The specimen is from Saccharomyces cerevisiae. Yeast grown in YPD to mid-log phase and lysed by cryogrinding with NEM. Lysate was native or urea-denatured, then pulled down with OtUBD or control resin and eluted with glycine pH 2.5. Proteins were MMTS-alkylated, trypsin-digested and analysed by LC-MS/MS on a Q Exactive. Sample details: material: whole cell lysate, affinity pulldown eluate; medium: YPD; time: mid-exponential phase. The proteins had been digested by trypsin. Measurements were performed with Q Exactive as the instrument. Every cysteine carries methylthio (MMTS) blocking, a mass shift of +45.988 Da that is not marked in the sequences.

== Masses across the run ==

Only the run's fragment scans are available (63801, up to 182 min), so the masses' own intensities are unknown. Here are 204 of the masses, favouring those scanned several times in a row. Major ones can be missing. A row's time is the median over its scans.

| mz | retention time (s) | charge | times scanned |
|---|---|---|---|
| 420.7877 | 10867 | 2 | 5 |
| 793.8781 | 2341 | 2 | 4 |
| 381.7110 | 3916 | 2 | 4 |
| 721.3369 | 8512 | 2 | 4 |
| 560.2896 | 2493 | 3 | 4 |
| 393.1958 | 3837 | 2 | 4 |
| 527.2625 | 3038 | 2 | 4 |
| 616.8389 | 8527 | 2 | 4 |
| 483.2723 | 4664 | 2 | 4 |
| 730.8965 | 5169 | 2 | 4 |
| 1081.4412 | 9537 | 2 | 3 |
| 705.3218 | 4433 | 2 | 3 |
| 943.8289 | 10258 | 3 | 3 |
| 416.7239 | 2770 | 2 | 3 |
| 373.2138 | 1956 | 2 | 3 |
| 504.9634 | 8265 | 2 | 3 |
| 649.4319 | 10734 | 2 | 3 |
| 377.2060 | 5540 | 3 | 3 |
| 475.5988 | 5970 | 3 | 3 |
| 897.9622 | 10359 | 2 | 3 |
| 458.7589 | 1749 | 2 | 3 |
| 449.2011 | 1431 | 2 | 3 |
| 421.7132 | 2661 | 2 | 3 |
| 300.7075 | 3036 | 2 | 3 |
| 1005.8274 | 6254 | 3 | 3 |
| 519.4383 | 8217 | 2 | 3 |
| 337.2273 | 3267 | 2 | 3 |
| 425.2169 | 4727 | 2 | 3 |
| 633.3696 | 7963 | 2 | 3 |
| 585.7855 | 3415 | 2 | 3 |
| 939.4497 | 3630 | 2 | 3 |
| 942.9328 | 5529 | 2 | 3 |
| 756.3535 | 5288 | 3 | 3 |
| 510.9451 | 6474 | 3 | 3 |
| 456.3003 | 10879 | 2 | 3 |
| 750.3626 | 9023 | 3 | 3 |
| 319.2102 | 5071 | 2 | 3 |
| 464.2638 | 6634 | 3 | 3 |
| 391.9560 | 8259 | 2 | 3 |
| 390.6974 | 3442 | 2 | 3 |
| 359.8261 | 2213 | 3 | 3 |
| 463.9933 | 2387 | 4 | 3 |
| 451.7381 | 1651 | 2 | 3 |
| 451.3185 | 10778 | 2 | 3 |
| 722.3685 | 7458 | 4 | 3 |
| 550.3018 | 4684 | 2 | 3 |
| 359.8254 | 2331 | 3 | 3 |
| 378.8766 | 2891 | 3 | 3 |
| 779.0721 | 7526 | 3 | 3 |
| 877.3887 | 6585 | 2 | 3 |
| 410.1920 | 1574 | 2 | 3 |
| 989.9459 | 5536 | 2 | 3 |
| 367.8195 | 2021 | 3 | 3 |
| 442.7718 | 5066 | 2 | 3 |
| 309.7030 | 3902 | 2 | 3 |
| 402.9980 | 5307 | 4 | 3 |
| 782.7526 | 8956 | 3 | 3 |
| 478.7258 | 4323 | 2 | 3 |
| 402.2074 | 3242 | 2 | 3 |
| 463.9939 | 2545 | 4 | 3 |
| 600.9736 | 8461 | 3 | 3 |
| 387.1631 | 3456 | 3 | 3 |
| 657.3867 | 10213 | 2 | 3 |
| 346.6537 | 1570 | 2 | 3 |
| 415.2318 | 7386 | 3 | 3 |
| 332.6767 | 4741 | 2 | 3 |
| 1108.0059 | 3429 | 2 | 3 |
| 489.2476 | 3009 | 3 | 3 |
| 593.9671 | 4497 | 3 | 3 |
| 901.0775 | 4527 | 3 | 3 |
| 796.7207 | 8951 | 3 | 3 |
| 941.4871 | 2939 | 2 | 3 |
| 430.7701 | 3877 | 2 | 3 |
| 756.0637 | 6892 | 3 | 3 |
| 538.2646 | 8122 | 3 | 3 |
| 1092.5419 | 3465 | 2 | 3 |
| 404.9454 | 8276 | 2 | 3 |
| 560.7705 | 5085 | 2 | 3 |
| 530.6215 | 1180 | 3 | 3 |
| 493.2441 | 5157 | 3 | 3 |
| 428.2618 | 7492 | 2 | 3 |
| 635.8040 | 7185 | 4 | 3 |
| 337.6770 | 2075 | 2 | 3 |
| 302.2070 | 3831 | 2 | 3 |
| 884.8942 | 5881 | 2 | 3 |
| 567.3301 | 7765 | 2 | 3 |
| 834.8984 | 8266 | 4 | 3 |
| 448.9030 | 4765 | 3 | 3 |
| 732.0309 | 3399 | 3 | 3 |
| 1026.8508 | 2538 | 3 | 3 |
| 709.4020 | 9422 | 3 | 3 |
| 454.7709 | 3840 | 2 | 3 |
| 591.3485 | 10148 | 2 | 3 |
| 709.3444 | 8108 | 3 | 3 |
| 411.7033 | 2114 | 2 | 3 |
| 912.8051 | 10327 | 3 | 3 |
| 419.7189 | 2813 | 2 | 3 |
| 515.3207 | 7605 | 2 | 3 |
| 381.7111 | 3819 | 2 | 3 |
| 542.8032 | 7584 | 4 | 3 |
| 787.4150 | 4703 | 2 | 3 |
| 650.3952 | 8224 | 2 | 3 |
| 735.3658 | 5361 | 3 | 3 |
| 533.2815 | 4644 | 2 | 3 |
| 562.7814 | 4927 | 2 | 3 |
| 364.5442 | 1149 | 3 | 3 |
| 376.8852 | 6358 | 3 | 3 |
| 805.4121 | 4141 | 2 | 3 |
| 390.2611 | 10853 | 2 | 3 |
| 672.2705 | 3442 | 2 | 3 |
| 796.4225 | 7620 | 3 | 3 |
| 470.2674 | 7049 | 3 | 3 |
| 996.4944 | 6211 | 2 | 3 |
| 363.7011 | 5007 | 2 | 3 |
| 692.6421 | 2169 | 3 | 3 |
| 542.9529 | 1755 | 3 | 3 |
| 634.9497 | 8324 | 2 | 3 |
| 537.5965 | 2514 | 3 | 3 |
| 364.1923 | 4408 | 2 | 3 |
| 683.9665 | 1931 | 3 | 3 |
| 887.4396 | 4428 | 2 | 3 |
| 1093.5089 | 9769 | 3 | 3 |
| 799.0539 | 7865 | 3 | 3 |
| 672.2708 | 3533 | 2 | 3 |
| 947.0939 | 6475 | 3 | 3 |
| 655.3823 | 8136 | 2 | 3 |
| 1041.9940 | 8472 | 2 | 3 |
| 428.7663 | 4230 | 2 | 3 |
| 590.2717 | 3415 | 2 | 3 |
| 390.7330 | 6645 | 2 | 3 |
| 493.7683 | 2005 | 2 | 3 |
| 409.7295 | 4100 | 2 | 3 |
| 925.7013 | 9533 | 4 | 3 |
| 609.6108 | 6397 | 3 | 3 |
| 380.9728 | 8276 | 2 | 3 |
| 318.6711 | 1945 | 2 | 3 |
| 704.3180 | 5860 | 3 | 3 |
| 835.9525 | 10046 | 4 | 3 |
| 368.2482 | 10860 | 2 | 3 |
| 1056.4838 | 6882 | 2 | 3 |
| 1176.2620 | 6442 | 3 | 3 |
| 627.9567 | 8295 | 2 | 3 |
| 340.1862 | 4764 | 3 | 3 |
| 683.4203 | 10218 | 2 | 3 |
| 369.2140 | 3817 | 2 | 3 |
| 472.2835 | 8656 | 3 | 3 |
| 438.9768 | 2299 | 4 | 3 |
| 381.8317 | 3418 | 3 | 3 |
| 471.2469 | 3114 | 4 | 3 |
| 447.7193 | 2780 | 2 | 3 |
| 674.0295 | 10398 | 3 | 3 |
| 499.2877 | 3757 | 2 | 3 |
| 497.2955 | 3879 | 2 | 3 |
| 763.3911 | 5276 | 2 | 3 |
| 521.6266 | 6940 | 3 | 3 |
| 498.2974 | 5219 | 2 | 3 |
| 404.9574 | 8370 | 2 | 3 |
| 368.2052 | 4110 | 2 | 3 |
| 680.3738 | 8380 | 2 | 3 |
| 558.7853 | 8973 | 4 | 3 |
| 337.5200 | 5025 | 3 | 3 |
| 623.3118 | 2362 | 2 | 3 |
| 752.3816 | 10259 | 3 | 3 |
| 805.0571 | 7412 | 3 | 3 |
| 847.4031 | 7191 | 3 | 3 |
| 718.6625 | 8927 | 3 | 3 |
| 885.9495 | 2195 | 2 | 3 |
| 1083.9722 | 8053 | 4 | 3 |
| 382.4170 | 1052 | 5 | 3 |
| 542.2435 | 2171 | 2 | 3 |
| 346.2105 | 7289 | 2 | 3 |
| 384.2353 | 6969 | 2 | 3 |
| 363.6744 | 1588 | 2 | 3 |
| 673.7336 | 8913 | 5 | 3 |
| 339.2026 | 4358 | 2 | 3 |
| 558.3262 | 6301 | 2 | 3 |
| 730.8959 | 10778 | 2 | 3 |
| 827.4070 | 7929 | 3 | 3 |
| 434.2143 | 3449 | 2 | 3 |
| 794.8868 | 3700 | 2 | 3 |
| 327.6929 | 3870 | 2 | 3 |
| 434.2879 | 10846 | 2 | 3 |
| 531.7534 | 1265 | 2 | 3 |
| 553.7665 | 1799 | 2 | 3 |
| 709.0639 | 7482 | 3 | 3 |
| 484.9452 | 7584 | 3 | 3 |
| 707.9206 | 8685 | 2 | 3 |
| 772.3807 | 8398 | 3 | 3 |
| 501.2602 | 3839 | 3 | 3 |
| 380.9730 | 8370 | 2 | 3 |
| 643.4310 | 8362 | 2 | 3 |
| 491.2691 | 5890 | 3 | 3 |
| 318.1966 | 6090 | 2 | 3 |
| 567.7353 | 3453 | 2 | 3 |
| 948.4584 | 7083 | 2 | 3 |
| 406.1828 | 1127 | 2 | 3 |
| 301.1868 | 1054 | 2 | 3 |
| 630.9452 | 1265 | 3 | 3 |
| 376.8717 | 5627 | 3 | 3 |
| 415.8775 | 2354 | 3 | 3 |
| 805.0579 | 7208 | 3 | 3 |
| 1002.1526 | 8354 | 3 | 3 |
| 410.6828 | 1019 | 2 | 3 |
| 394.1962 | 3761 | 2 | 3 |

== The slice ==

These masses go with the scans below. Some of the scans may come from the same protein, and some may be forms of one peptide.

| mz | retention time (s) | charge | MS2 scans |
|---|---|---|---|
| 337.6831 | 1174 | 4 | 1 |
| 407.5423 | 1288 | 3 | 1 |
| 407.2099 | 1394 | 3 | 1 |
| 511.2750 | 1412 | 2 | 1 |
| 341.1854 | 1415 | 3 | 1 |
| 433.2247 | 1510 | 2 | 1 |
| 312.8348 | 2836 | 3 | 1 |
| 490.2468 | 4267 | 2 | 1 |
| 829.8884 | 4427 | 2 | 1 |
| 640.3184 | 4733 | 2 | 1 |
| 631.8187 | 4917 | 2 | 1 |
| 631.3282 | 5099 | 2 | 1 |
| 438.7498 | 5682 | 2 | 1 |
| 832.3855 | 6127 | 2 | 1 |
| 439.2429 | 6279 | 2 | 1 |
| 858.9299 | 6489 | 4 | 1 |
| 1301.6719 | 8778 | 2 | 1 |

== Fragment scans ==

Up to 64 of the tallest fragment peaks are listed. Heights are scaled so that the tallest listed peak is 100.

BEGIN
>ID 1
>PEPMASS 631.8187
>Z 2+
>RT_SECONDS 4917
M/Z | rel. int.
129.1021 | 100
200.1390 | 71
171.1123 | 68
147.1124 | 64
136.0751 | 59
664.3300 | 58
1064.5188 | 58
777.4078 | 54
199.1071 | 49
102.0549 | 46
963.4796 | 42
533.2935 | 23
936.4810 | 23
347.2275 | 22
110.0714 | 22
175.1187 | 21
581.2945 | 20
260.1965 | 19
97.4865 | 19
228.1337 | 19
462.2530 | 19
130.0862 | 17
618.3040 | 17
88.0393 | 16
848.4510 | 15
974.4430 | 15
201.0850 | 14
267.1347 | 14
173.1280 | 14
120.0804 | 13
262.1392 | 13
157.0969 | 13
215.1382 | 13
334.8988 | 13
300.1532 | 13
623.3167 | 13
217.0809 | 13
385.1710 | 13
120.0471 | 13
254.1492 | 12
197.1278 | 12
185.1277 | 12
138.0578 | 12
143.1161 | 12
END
Suggested sequence: TPTDALMAN[+0.9840]SIK
ID confidence: secure
Fragment matches: 129.1021 y1-H2O; 171.1123 a2; 147.1124 y1; 664.3300 y6; 1064.5188 y10; 777.4078 y7; 199.1071 b2; 963.4796 y9; 533.2935 y5; 347.2275 y3; 581.2945 y11++; 260.1965 y2; 462.2530 y4; 130.0862 y1-NH3; 88.0393 immonium D; 848.4510 y8; 300.1532 b3; 217.0809 internal TD; 385.1710 internal PTDA; 185.1277 internal AL

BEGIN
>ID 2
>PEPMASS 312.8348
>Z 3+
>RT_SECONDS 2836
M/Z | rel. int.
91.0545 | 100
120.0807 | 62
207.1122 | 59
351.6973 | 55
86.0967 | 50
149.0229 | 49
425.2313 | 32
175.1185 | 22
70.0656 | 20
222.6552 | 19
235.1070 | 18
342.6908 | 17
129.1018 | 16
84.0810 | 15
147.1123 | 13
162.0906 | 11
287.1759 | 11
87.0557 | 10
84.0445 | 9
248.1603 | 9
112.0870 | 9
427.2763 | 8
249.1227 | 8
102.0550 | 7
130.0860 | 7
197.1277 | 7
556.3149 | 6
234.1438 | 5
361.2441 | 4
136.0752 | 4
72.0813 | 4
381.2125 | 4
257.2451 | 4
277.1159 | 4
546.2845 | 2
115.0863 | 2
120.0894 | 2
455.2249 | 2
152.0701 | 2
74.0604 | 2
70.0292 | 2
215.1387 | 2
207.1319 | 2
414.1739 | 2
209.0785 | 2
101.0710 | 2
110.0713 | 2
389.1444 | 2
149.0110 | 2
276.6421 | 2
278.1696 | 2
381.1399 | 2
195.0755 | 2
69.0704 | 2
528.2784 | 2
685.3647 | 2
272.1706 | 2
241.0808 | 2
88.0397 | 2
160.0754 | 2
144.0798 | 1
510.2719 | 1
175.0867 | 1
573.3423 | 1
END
Suggested sequence: SFEELRR
ID confidence: secure
Fragment matches: 120.0807 immonium F; 207.1122 a2; 351.6973 y5++; 86.0967 immonium L/I; 425.2313 y6++; 175.1185 y1; 222.6552 y3++; 235.1070 b2; 342.6908 y5-H2O++; 287.1759 y4++; 84.0445 immonium E-H2O; 112.0870 immonium R-NH3; 427.2763 y3-NH3; 249.1227 internal FE-CO; 102.0550 immonium E; 556.3149 y4-NH3; 277.1159 internal FE; 278.1696 y4-H2O++; 528.2784 internal EELR; 685.3647 y5-NH3; 573.3423 y4

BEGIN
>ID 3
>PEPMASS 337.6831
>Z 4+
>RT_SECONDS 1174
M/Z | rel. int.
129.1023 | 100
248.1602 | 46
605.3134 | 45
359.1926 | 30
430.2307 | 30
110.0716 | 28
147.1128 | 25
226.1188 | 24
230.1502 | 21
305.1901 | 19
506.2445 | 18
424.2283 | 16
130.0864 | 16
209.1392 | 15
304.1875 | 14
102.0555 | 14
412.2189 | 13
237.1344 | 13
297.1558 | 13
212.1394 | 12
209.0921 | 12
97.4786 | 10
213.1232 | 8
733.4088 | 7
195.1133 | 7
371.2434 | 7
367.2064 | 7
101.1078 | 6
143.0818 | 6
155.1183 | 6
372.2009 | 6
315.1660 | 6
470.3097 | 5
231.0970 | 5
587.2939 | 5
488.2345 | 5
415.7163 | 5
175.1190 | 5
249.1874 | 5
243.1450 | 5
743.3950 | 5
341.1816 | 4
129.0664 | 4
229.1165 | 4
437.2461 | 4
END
Suggested sequence: KTEAANKVEETK
ID confidence: secure
Fragment matches: 129.1023 y1-H2O; 248.1602 y2; 605.3134 y5; 359.1926 b3; 430.2307 b4; 147.1128 y1; 230.1502 b2; 506.2445 y4; 424.2283 y7++; 130.0864 y1-NH3; 102.0555 immonium E; 412.2189 b4-H2O; 212.1394 b2-H2O; 213.1232 b2-NH3; 733.4088 y6; 367.2064 y6++; 101.1078 a1; 143.0818 internal AA; 372.2009 b7++; 231.0970 internal TE; 488.2345 y4-H2O; 415.7163 y7-NH3++; 243.1450 internal NK; 743.3950 b7; 341.1816 b3-H2O; 229.1165 internal VE

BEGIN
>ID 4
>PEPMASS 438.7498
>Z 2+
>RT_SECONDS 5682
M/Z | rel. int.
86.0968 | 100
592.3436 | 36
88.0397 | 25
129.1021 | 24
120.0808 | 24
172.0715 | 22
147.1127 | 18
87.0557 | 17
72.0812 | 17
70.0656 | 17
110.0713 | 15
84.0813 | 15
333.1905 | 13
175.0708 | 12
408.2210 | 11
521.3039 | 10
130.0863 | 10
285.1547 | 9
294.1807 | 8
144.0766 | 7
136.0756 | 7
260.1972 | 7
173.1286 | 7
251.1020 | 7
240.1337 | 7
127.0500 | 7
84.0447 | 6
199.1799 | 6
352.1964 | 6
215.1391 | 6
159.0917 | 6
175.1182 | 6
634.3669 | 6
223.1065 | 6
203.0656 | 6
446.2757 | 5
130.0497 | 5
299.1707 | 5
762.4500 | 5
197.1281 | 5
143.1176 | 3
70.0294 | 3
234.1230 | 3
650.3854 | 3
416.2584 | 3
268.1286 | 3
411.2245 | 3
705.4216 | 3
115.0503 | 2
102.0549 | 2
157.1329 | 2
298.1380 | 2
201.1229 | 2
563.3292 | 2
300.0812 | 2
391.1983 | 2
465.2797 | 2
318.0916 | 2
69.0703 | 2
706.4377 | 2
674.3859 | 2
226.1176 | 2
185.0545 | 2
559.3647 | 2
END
Suggested sequence: NGLALNFK
ID confidence: secure
Fragment matches: 86.0968 immonium L/I; 592.3436 y5; 129.1021 y1-H2O; 120.0808 immonium F; 172.0715 b2; 147.1127 y1; 87.0557 a1; 84.0813 immonium K-NH3; 408.2210 y3; 521.3039 y4; 130.0863 y1-NH3; 285.1547 b3; 294.1807 y2; 144.0766 a2; 299.1707 internal ALN; 762.4500 y7; 268.1286 b3-NH3; 705.4216 y6; 391.1983 y3-NH3

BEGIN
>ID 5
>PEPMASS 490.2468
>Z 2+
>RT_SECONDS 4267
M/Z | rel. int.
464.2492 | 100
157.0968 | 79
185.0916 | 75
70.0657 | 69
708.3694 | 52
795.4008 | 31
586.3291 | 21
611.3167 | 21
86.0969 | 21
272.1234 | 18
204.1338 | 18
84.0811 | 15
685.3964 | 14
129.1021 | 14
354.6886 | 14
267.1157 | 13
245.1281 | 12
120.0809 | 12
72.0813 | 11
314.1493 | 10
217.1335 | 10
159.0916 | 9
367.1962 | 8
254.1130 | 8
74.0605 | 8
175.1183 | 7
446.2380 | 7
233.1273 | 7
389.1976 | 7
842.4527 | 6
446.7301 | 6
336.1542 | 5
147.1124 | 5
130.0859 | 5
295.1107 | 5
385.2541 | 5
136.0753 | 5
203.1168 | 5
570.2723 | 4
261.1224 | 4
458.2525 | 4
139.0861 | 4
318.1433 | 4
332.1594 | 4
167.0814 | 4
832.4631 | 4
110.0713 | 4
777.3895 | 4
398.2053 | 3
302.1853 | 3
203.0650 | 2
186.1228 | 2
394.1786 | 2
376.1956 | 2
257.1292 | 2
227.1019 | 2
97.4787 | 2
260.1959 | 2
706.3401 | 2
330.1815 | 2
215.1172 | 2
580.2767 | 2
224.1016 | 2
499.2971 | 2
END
Suggested sequence: SPSPFPYGK
ID confidence: secure
Fragment matches: 464.2492 y4; 157.0968 a2; 185.0916 b2; 70.0657 immonium P; 708.3694 y6; 795.4008 y7; 611.3167 y5; 272.1234 b3; 204.1338 y2; 84.0811 immonium K-NH3; 129.1021 y1-H2O; 354.6886 y6++; 245.1281 internal PF; 120.0809 immonium F; 314.1493 internal SPF-H2O; 217.1335 internal PF-CO; 367.1962 y3; 254.1130 b3-H2O; 446.2380 y4-H2O; 233.1273 internal PY-CO; 389.1976 y7-H2O++; 446.7301 y8++; 147.1124 y1; 130.0859 y1-NH3; 136.0753 immonium Y; 261.1224 internal PY; 318.1433 internal PYG; 332.1594 internal SPF; 167.0814 b2-H2O; 777.3895 y7-H2O; 398.2053 y7++; 186.1228 y2-H2O

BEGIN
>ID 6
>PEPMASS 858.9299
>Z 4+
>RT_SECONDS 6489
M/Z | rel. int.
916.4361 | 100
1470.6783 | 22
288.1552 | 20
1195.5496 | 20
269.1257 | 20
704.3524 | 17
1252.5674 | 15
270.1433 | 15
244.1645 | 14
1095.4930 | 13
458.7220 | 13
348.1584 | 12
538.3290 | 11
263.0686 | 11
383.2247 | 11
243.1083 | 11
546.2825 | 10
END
Suggested sequence: SLSLM[+15.9949]DPALQKPFNQKFPNSQQPDSAGASSPK picked at isotope +1
ID confidence: uncertain
Fragment matches: 916.4361 y10; 1470.6783 y15; 288.1552 b3; 704.3524 y8; 270.1433 b3-H2O; 244.1645 y2; 458.7220 y10++; 348.1584 internal SLM[+15.9949]; 263.0686 internal M[+15.9949]D; 383.2247 b4-H2O; 243.1083 internal NQ; 546.2825 y6

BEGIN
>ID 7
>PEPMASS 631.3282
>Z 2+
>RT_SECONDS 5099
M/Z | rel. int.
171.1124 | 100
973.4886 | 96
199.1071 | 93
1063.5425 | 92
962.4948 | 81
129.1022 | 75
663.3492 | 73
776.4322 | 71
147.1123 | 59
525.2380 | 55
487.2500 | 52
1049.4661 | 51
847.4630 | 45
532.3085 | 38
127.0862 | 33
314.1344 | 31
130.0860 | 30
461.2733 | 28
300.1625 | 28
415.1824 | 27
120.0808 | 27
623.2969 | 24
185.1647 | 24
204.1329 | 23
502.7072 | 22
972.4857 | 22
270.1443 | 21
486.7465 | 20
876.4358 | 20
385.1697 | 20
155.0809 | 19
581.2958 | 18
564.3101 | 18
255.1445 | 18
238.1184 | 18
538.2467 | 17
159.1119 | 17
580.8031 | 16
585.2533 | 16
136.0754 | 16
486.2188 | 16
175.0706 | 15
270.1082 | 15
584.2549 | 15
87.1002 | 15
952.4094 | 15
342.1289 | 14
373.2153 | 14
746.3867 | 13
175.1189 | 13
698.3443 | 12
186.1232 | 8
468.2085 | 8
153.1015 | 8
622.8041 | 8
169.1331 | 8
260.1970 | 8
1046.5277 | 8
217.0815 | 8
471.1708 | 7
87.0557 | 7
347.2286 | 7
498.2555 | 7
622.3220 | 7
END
Against scan 1, this peptide measures about 0.98 Da lighter. Shared peaks include scan 1's b2, y1, y2 and y3. Moved by the same mass: that scan's y4 to 461.2733, y5 to 532.3085, y6 to 663.3492, y7 to 776.4322, y8 to 847.4630.
Suggested sequence: TPTDALMANSIK
ID confidence: secure
Fragment matches: 171.1124 a2; 199.1071 b2; 1063.5425 y10; 962.4948 y9; 129.1022 y1-H2O; 663.3492 y6; 776.4322 y7; 147.1123 y1; 847.4630 y8; 532.3085 y5; 314.1344 internal PTD; 130.0860 y1-NH3; 461.2733 y4; 415.1824 b4; 385.1697 internal PTDA; 581.2958 b6-H2O; 580.8031 y11++; 486.2188 b5; 468.2085 b5-H2O; 260.1970 y2; 1046.5277 y10-NH3; 217.0815 internal TD; 87.0557 immonium N; 347.2286 y3; 498.2555 internal PTDAL; 622.3220 precursor-H2O++

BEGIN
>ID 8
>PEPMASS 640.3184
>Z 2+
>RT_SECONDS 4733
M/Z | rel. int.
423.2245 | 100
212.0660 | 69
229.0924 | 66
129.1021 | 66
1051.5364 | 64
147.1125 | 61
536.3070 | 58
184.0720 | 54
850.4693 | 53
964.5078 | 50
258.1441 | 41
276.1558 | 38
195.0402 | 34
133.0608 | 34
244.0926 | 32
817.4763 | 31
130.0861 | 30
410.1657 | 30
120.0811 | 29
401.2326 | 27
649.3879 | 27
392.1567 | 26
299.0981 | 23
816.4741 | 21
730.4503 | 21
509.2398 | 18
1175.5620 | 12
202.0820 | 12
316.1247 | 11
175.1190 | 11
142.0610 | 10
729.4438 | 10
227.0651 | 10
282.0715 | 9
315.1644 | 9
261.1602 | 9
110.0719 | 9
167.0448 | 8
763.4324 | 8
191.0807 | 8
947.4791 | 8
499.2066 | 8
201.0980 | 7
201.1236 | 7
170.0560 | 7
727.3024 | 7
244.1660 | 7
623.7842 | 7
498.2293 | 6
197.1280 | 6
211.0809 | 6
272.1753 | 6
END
Suggested sequence: NNSNSNLLFEK
ID confidence: secure
Fragment matches: 423.2245 y3; 212.0660 b2-NH3; 229.0924 b2; 129.1021 y1-H2O; 1051.5364 y9; 147.1125 y1; 536.3070 y4; 184.0720 internal NS-H2O; 850.4693 y7; 964.5078 y8; 258.1441 y2-H2O; 276.1558 y2; 130.0861 y1-NH3; 120.0811 immonium F; 649.3879 y5; 299.0981 b3-NH3; 202.0820 internal NS; 316.1247 b3; 315.1644 internal SNL; 261.1602 internal LF; 763.4324 y6; 947.4791 y8-NH3; 201.0980 a2; 727.3024 b7-NH3; 211.0809 b2-H2O

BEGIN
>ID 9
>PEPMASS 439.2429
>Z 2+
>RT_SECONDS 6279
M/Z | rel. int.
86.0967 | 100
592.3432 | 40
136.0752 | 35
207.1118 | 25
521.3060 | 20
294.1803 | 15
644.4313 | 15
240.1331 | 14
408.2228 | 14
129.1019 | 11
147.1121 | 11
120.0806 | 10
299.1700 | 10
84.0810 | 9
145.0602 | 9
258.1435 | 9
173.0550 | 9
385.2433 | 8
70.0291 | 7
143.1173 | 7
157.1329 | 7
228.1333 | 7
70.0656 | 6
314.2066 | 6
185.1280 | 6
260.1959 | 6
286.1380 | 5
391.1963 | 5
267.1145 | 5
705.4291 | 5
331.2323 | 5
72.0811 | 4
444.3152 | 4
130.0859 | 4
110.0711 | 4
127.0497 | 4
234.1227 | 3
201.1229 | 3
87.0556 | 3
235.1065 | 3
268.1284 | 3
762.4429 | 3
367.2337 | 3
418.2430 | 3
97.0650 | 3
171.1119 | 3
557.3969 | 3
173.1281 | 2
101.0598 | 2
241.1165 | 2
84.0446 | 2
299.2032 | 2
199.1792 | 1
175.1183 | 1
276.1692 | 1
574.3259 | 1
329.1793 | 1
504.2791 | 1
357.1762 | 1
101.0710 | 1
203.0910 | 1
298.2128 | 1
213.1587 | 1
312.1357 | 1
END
Compared with scan 4, the neutral mass is about 0.99 Da heavier. Recurring here: scan 4's y1, y2, y3, y4, y5, y6 and y7. Shifted by that mass: scan 4's b2 to 173.0550, b3 to 286.1380.
Suggested sequence: N[+0.9840]GLALNFK
ID confidence: secure
Fragment matches: 86.0967 immonium L/I; 592.3432 y5; 521.3060 y4; 294.1803 y2; 408.2228 y3; 129.1019 y1-H2O; 147.1121 y1; 120.0806 immonium F; 299.1700 internal ALN; 84.0810 immonium K-NH3; 145.0602 a2; 258.1435 a3; 173.0550 b2; 143.1173 internal GL-CO; 157.1329 internal LA-CO; 228.1333 internal LN; 185.1280 internal LA; 286.1380 b3; 391.1963 y3-NH3; 705.4291 y6; 130.0859 y1-NH3; 87.0556 immonium N; 268.1284 b3-H2O; 762.4429 y7; 171.1119 internal GL; 276.1692 y2-H2O; 329.1793 a4; 504.2791 y4-NH3; 357.1762 b4; 298.2128 internal LAL

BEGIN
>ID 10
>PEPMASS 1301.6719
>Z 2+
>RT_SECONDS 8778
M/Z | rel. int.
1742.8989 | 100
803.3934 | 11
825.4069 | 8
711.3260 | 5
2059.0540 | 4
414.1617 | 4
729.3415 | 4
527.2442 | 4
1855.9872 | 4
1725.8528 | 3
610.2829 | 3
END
Suggested sequence: TNESITTIPSTSINNLIGQESNLR
ID confidence: uncertain
Fragment matches: 1742.8989 y16; 803.3934 y7; 414.1617 b4-H2O; 729.3415 b7-H2O; 527.2442 b5-H2O; 1855.9872 y17; 1725.8528 y16-NH3

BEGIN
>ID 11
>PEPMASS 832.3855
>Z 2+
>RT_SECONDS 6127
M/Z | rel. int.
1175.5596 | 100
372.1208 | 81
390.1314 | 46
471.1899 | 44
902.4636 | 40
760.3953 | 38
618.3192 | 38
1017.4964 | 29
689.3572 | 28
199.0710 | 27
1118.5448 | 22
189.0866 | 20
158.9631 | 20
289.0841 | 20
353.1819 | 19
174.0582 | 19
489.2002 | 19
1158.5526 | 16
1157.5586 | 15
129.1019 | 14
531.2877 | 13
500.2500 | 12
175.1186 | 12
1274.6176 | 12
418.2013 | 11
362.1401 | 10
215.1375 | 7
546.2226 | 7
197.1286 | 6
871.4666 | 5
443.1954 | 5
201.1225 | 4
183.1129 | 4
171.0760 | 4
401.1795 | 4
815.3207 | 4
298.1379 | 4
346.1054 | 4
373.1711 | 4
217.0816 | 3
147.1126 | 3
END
Suggested sequence: [+42.0106]-MDTVGTDAAAASINER
ID confidence: secure
Fragment matches: 1175.5596 y12; 372.1208 b3-H2O; 390.1314 b3; 471.1899 b4-H2O; 902.4636 y9; 760.3953 y7; 618.3192 y5; 1017.4964 y10; 689.3572 y6; 199.0710 internal DT-H2O; 1118.5448 y11; 189.0866 internal DT-CO; 289.0841 b2; 174.0582 b1; 489.2002 b4; 1158.5526 y12-H2O isotope; 1157.5586 y12-H2O; 531.2877 y4; 500.2500 y10-H2O++; 175.1186 y1; 1274.6176 y13; 418.2013 y3; 362.1401 a3; 546.2226 b5; 201.1225 internal TV; 183.1129 internal TV-H2O; 401.1795 y3-NH3; 815.3207 b8-H2O; 373.1711 internal DTVG; 217.0816 internal DT

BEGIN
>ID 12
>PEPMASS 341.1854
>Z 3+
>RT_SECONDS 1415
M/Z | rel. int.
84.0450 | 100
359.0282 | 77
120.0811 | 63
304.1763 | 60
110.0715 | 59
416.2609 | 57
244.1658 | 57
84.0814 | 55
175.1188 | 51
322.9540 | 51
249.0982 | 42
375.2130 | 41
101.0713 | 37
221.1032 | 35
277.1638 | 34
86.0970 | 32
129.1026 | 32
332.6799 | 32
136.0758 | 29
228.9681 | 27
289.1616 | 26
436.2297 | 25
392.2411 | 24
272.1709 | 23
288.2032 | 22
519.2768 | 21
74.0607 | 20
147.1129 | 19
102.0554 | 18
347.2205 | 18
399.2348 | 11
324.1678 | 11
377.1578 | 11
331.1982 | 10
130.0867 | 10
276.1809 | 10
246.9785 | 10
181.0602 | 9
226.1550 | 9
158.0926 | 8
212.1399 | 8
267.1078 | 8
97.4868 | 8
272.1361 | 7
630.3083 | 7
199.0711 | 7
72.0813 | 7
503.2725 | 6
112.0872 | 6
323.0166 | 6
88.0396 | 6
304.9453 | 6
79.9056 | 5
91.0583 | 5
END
Suggested sequence: RFAQSTSPK
ID confidence: secure
Fragment matches: 84.0450 immonium Q-NH3; 120.0811 immonium F; 304.1763 b2; 244.1658 y2; 84.0814 immonium K-NH3; 375.2130 b3; 101.0713 immonium Q; 129.1026 y1-H2O; 519.2768 y5; 74.0607 y1++; 147.1129 y1; 347.2205 a3; 324.1678 y6++; 331.1982 y3; 130.0867 y1-NH3; 276.1809 a2; 226.1550 y2-H2O; 630.3083 y6-NH3; 503.2725 b4; 112.0872 immonium R-NH3

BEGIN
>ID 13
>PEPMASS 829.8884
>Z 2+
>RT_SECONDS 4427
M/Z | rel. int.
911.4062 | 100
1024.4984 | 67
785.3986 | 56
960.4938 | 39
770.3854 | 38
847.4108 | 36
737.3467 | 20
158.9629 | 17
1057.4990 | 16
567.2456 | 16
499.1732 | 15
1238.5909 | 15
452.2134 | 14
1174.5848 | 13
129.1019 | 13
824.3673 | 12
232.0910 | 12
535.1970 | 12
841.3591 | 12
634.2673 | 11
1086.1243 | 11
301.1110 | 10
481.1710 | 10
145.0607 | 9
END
Suggested sequence: SGSSTDVLSSGIDSM[+15.9949]AK picked at isotope +1
ID confidence: secure
Fragment matches: 911.4062 y9; 1024.4984 y10; 960.4938 y10-CH4SO; 847.4108 y9-CH4SO; 737.3467 y7; 567.2456 y5; 1238.5909 y12; 452.2134 y4; 1174.5848 y12-CH4SO; 129.1019 y1-H2O; 824.3673 y8; 232.0910 b3; 535.1970 b6; 634.2673 b7; 301.1110 b4-H2O; 145.0607 b2

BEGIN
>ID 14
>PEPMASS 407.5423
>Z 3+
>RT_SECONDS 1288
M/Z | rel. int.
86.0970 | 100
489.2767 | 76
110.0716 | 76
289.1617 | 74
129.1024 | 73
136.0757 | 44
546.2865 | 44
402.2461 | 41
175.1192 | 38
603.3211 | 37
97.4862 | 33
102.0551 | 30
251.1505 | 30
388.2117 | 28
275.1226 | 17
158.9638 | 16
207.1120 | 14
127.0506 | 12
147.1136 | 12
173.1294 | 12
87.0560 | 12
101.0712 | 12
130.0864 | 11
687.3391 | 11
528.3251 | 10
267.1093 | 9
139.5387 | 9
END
Suggested sequence: LHHETNSLNR
ID confidence: secure
Fragment matches: 86.0970 immonium L/I; 489.2767 y4; 110.0716 immonium H; 289.1617 y2; 402.2461 y3; 175.1192 y1; 603.3211 y5; 102.0551 immonium E; 251.1505 b2; 388.2117 b3; 275.1226 internal HH; 87.0560 immonium N; 687.3391 y6-NH3; 267.1093 internal HE

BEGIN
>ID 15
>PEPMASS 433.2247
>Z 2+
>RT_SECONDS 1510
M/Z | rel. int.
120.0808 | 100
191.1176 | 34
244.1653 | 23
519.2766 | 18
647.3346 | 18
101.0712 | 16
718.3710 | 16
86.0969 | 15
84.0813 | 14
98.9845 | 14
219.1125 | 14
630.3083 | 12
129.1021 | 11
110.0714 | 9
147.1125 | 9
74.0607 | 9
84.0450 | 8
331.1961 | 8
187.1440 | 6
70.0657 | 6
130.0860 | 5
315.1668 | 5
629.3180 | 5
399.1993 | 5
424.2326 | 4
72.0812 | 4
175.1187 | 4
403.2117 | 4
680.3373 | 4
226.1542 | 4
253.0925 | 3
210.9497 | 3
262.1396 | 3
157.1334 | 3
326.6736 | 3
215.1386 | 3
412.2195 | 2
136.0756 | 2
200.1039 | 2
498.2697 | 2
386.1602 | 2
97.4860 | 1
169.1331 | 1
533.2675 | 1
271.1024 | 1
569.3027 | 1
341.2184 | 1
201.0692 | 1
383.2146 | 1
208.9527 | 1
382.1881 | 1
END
Compared with scan 12, the neutral mass is about 156.10 Da lighter. Shared peaks include that scan's y1, y2, y3 and y5. Shifted by that mass: that scan's b3 to 219.1125 (b2 here).
Suggested sequence: FAQSTSPK
ID confidence: secure
Fragment matches: 120.0808 immonium F; 191.1176 a2; 244.1653 y2; 519.2766 y5; 647.3346 y6; 101.0712 immonium Q; 718.3710 y7; 84.0813 immonium K-NH3; 219.1125 b2; 630.3083 y6-NH3; 129.1021 y1-H2O; 147.1125 y1; 74.0607 immonium T; 84.0450 immonium Q-NH3; 331.1961 y3; 70.0657 immonium P; 130.0860 y1-NH3; 315.1668 y6-H2O++; 629.3180 y6-H2O; 226.1542 y2-H2O; 200.1039 internal AQ

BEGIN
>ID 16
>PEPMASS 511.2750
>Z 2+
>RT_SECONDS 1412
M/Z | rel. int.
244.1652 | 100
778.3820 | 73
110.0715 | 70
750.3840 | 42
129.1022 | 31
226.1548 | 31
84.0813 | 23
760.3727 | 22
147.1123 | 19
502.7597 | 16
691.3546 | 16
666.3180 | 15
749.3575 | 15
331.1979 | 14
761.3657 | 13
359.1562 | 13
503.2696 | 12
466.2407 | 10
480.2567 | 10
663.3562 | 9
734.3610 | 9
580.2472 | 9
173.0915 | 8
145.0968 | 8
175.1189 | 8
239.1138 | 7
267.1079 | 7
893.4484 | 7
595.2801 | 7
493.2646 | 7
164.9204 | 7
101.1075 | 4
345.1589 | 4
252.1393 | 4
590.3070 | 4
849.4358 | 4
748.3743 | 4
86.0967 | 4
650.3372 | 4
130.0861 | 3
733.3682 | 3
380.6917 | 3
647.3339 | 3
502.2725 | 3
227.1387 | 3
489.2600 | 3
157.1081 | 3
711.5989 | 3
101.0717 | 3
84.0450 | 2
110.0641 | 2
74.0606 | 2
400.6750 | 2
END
Same neutral mass as scan 12, in a different charge state and at about the same time. Shared peaks include scan 12's b4, y1, y2 and y3.
Suggested sequence: RFAQSTSPK
ID confidence: secure
Fragment matches: 244.1652 y2; 778.3820 b7; 750.3840 a7; 129.1022 y1-H2O; 226.1548 y2-H2O; 84.0813 immonium K-NH3; 760.3727 b7-H2O; 147.1123 y1; 502.7597 precursor-NH3++; 691.3546 b6; 331.1979 y3; 503.2696 b4; 663.3562 a6; 101.1075 immonium K; 252.1393 b4++; 590.3070 b5; 130.0861 y1-NH3; 380.6917 b7-H2O++; 647.3339 y6; 502.2725 precursor-H2O++; 227.1387 y2-NH3; 101.0717 immonium Q; 84.0450 immonium Q-NH3; 74.0606 immonium T
Probable co-eluting peptide: HEQGAGHM[+15.9949]AEGYAR, 3+, precursor 510.56. Ions: 175.1189 y1; 267.1079 b2; 466.2407 y4; 580.2472 b6; 595.2801 y5; 666.3180 y6

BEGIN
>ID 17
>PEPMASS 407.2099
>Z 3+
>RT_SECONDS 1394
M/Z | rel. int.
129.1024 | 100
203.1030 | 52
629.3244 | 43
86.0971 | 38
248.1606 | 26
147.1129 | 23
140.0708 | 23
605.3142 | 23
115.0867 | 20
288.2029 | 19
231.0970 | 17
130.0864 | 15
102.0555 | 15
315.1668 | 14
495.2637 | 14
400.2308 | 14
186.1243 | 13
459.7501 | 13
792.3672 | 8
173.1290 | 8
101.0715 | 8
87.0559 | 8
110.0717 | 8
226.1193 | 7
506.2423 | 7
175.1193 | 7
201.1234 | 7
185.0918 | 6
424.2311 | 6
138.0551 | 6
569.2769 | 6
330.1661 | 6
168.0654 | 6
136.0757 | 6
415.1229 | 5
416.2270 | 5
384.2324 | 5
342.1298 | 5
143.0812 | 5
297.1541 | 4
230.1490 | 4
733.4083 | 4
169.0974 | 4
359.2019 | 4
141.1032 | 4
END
Compared with scan 3, the neutral mass is about 128.10 Da lighter. The peaks in common include scan 3's y1, y2, y4, y5, y6 and y7++. Shifted by that mass: scan 3's b3 to 231.0970 (b2 here).
Suggested sequence: TEAANKVEETK
ID confidence: secure
Fragment matches: 129.1024 y1-H2O; 203.1030 a2; 248.1606 y2; 147.1129 y1; 605.3142 y5; 231.0970 b2; 130.0864 y1-NH3; 102.0555 immonium E; 495.2637 y9++; 459.7501 y8++; 87.0559 immonium N; 506.2423 y4; 424.2311 y7++; 230.1490 y2-H2O; 733.4083 y6

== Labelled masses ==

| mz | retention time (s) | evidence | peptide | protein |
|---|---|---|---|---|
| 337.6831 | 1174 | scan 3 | KTEAANKVEETK | ZEO1 |
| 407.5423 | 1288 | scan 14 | LHHETNSLNR | SPT7 |
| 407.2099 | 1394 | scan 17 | TEAANKVEETK | ZEO1 |
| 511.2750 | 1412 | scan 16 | RFAQSTSPK | SND1 |
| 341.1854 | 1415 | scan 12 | RFAQSTSPK | SND1 |
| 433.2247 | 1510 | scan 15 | FAQSTSPK | SND1 |
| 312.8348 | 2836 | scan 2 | SFEELRR | SND1 |
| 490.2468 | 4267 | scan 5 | SPSPFPYGK | SND1 |
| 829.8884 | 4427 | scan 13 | SGSSTDVLSSGIDSM[+15.9949]AK picked at isotope +1 | SND1 |
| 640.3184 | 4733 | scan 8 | NNSNSNLLFEK | SND1 |
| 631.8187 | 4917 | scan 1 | TPTDALMAN[+0.9840]SIK | SND1 |
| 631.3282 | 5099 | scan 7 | TPTDALMANSIK | SND1 |
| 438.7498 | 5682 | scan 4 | NGLALNFK | SND1 |
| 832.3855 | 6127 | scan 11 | [+42.0106]-MDTVGTDAAAASINER | SND1 |
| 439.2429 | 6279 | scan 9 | N[+0.9840]GLALNFK | SND1 |
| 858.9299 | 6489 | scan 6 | SLSLM[+15.9949]DPALQKPFNQKFPNSQQPDSAGASSPK picked at isotope +1 (uncertain) | SND1, if the peptide is right |
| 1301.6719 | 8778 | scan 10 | TNESITTIPSTSINNLIGQESNLR (uncertain) | SND1, if the peptide is right |

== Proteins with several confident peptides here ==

- Scans 1, 2, 4, 5, 7, 8, 9, 11, 12, 13, 15 and 16: 9 peptides of SRP-independent targeting protein 1 (SND1, Q04007). These scans cover residues 1-25, 401-409, 513-529, 690-700, 706-712, 730-737 and 740-751 of its 877 residues. Scans 6 and 10 may belong here too.
- Scans 3 and 17: 2 peptides of Protein ZEO1 (ZEO1, Q08245). These scans cover residues 70-81 of its 113 residues.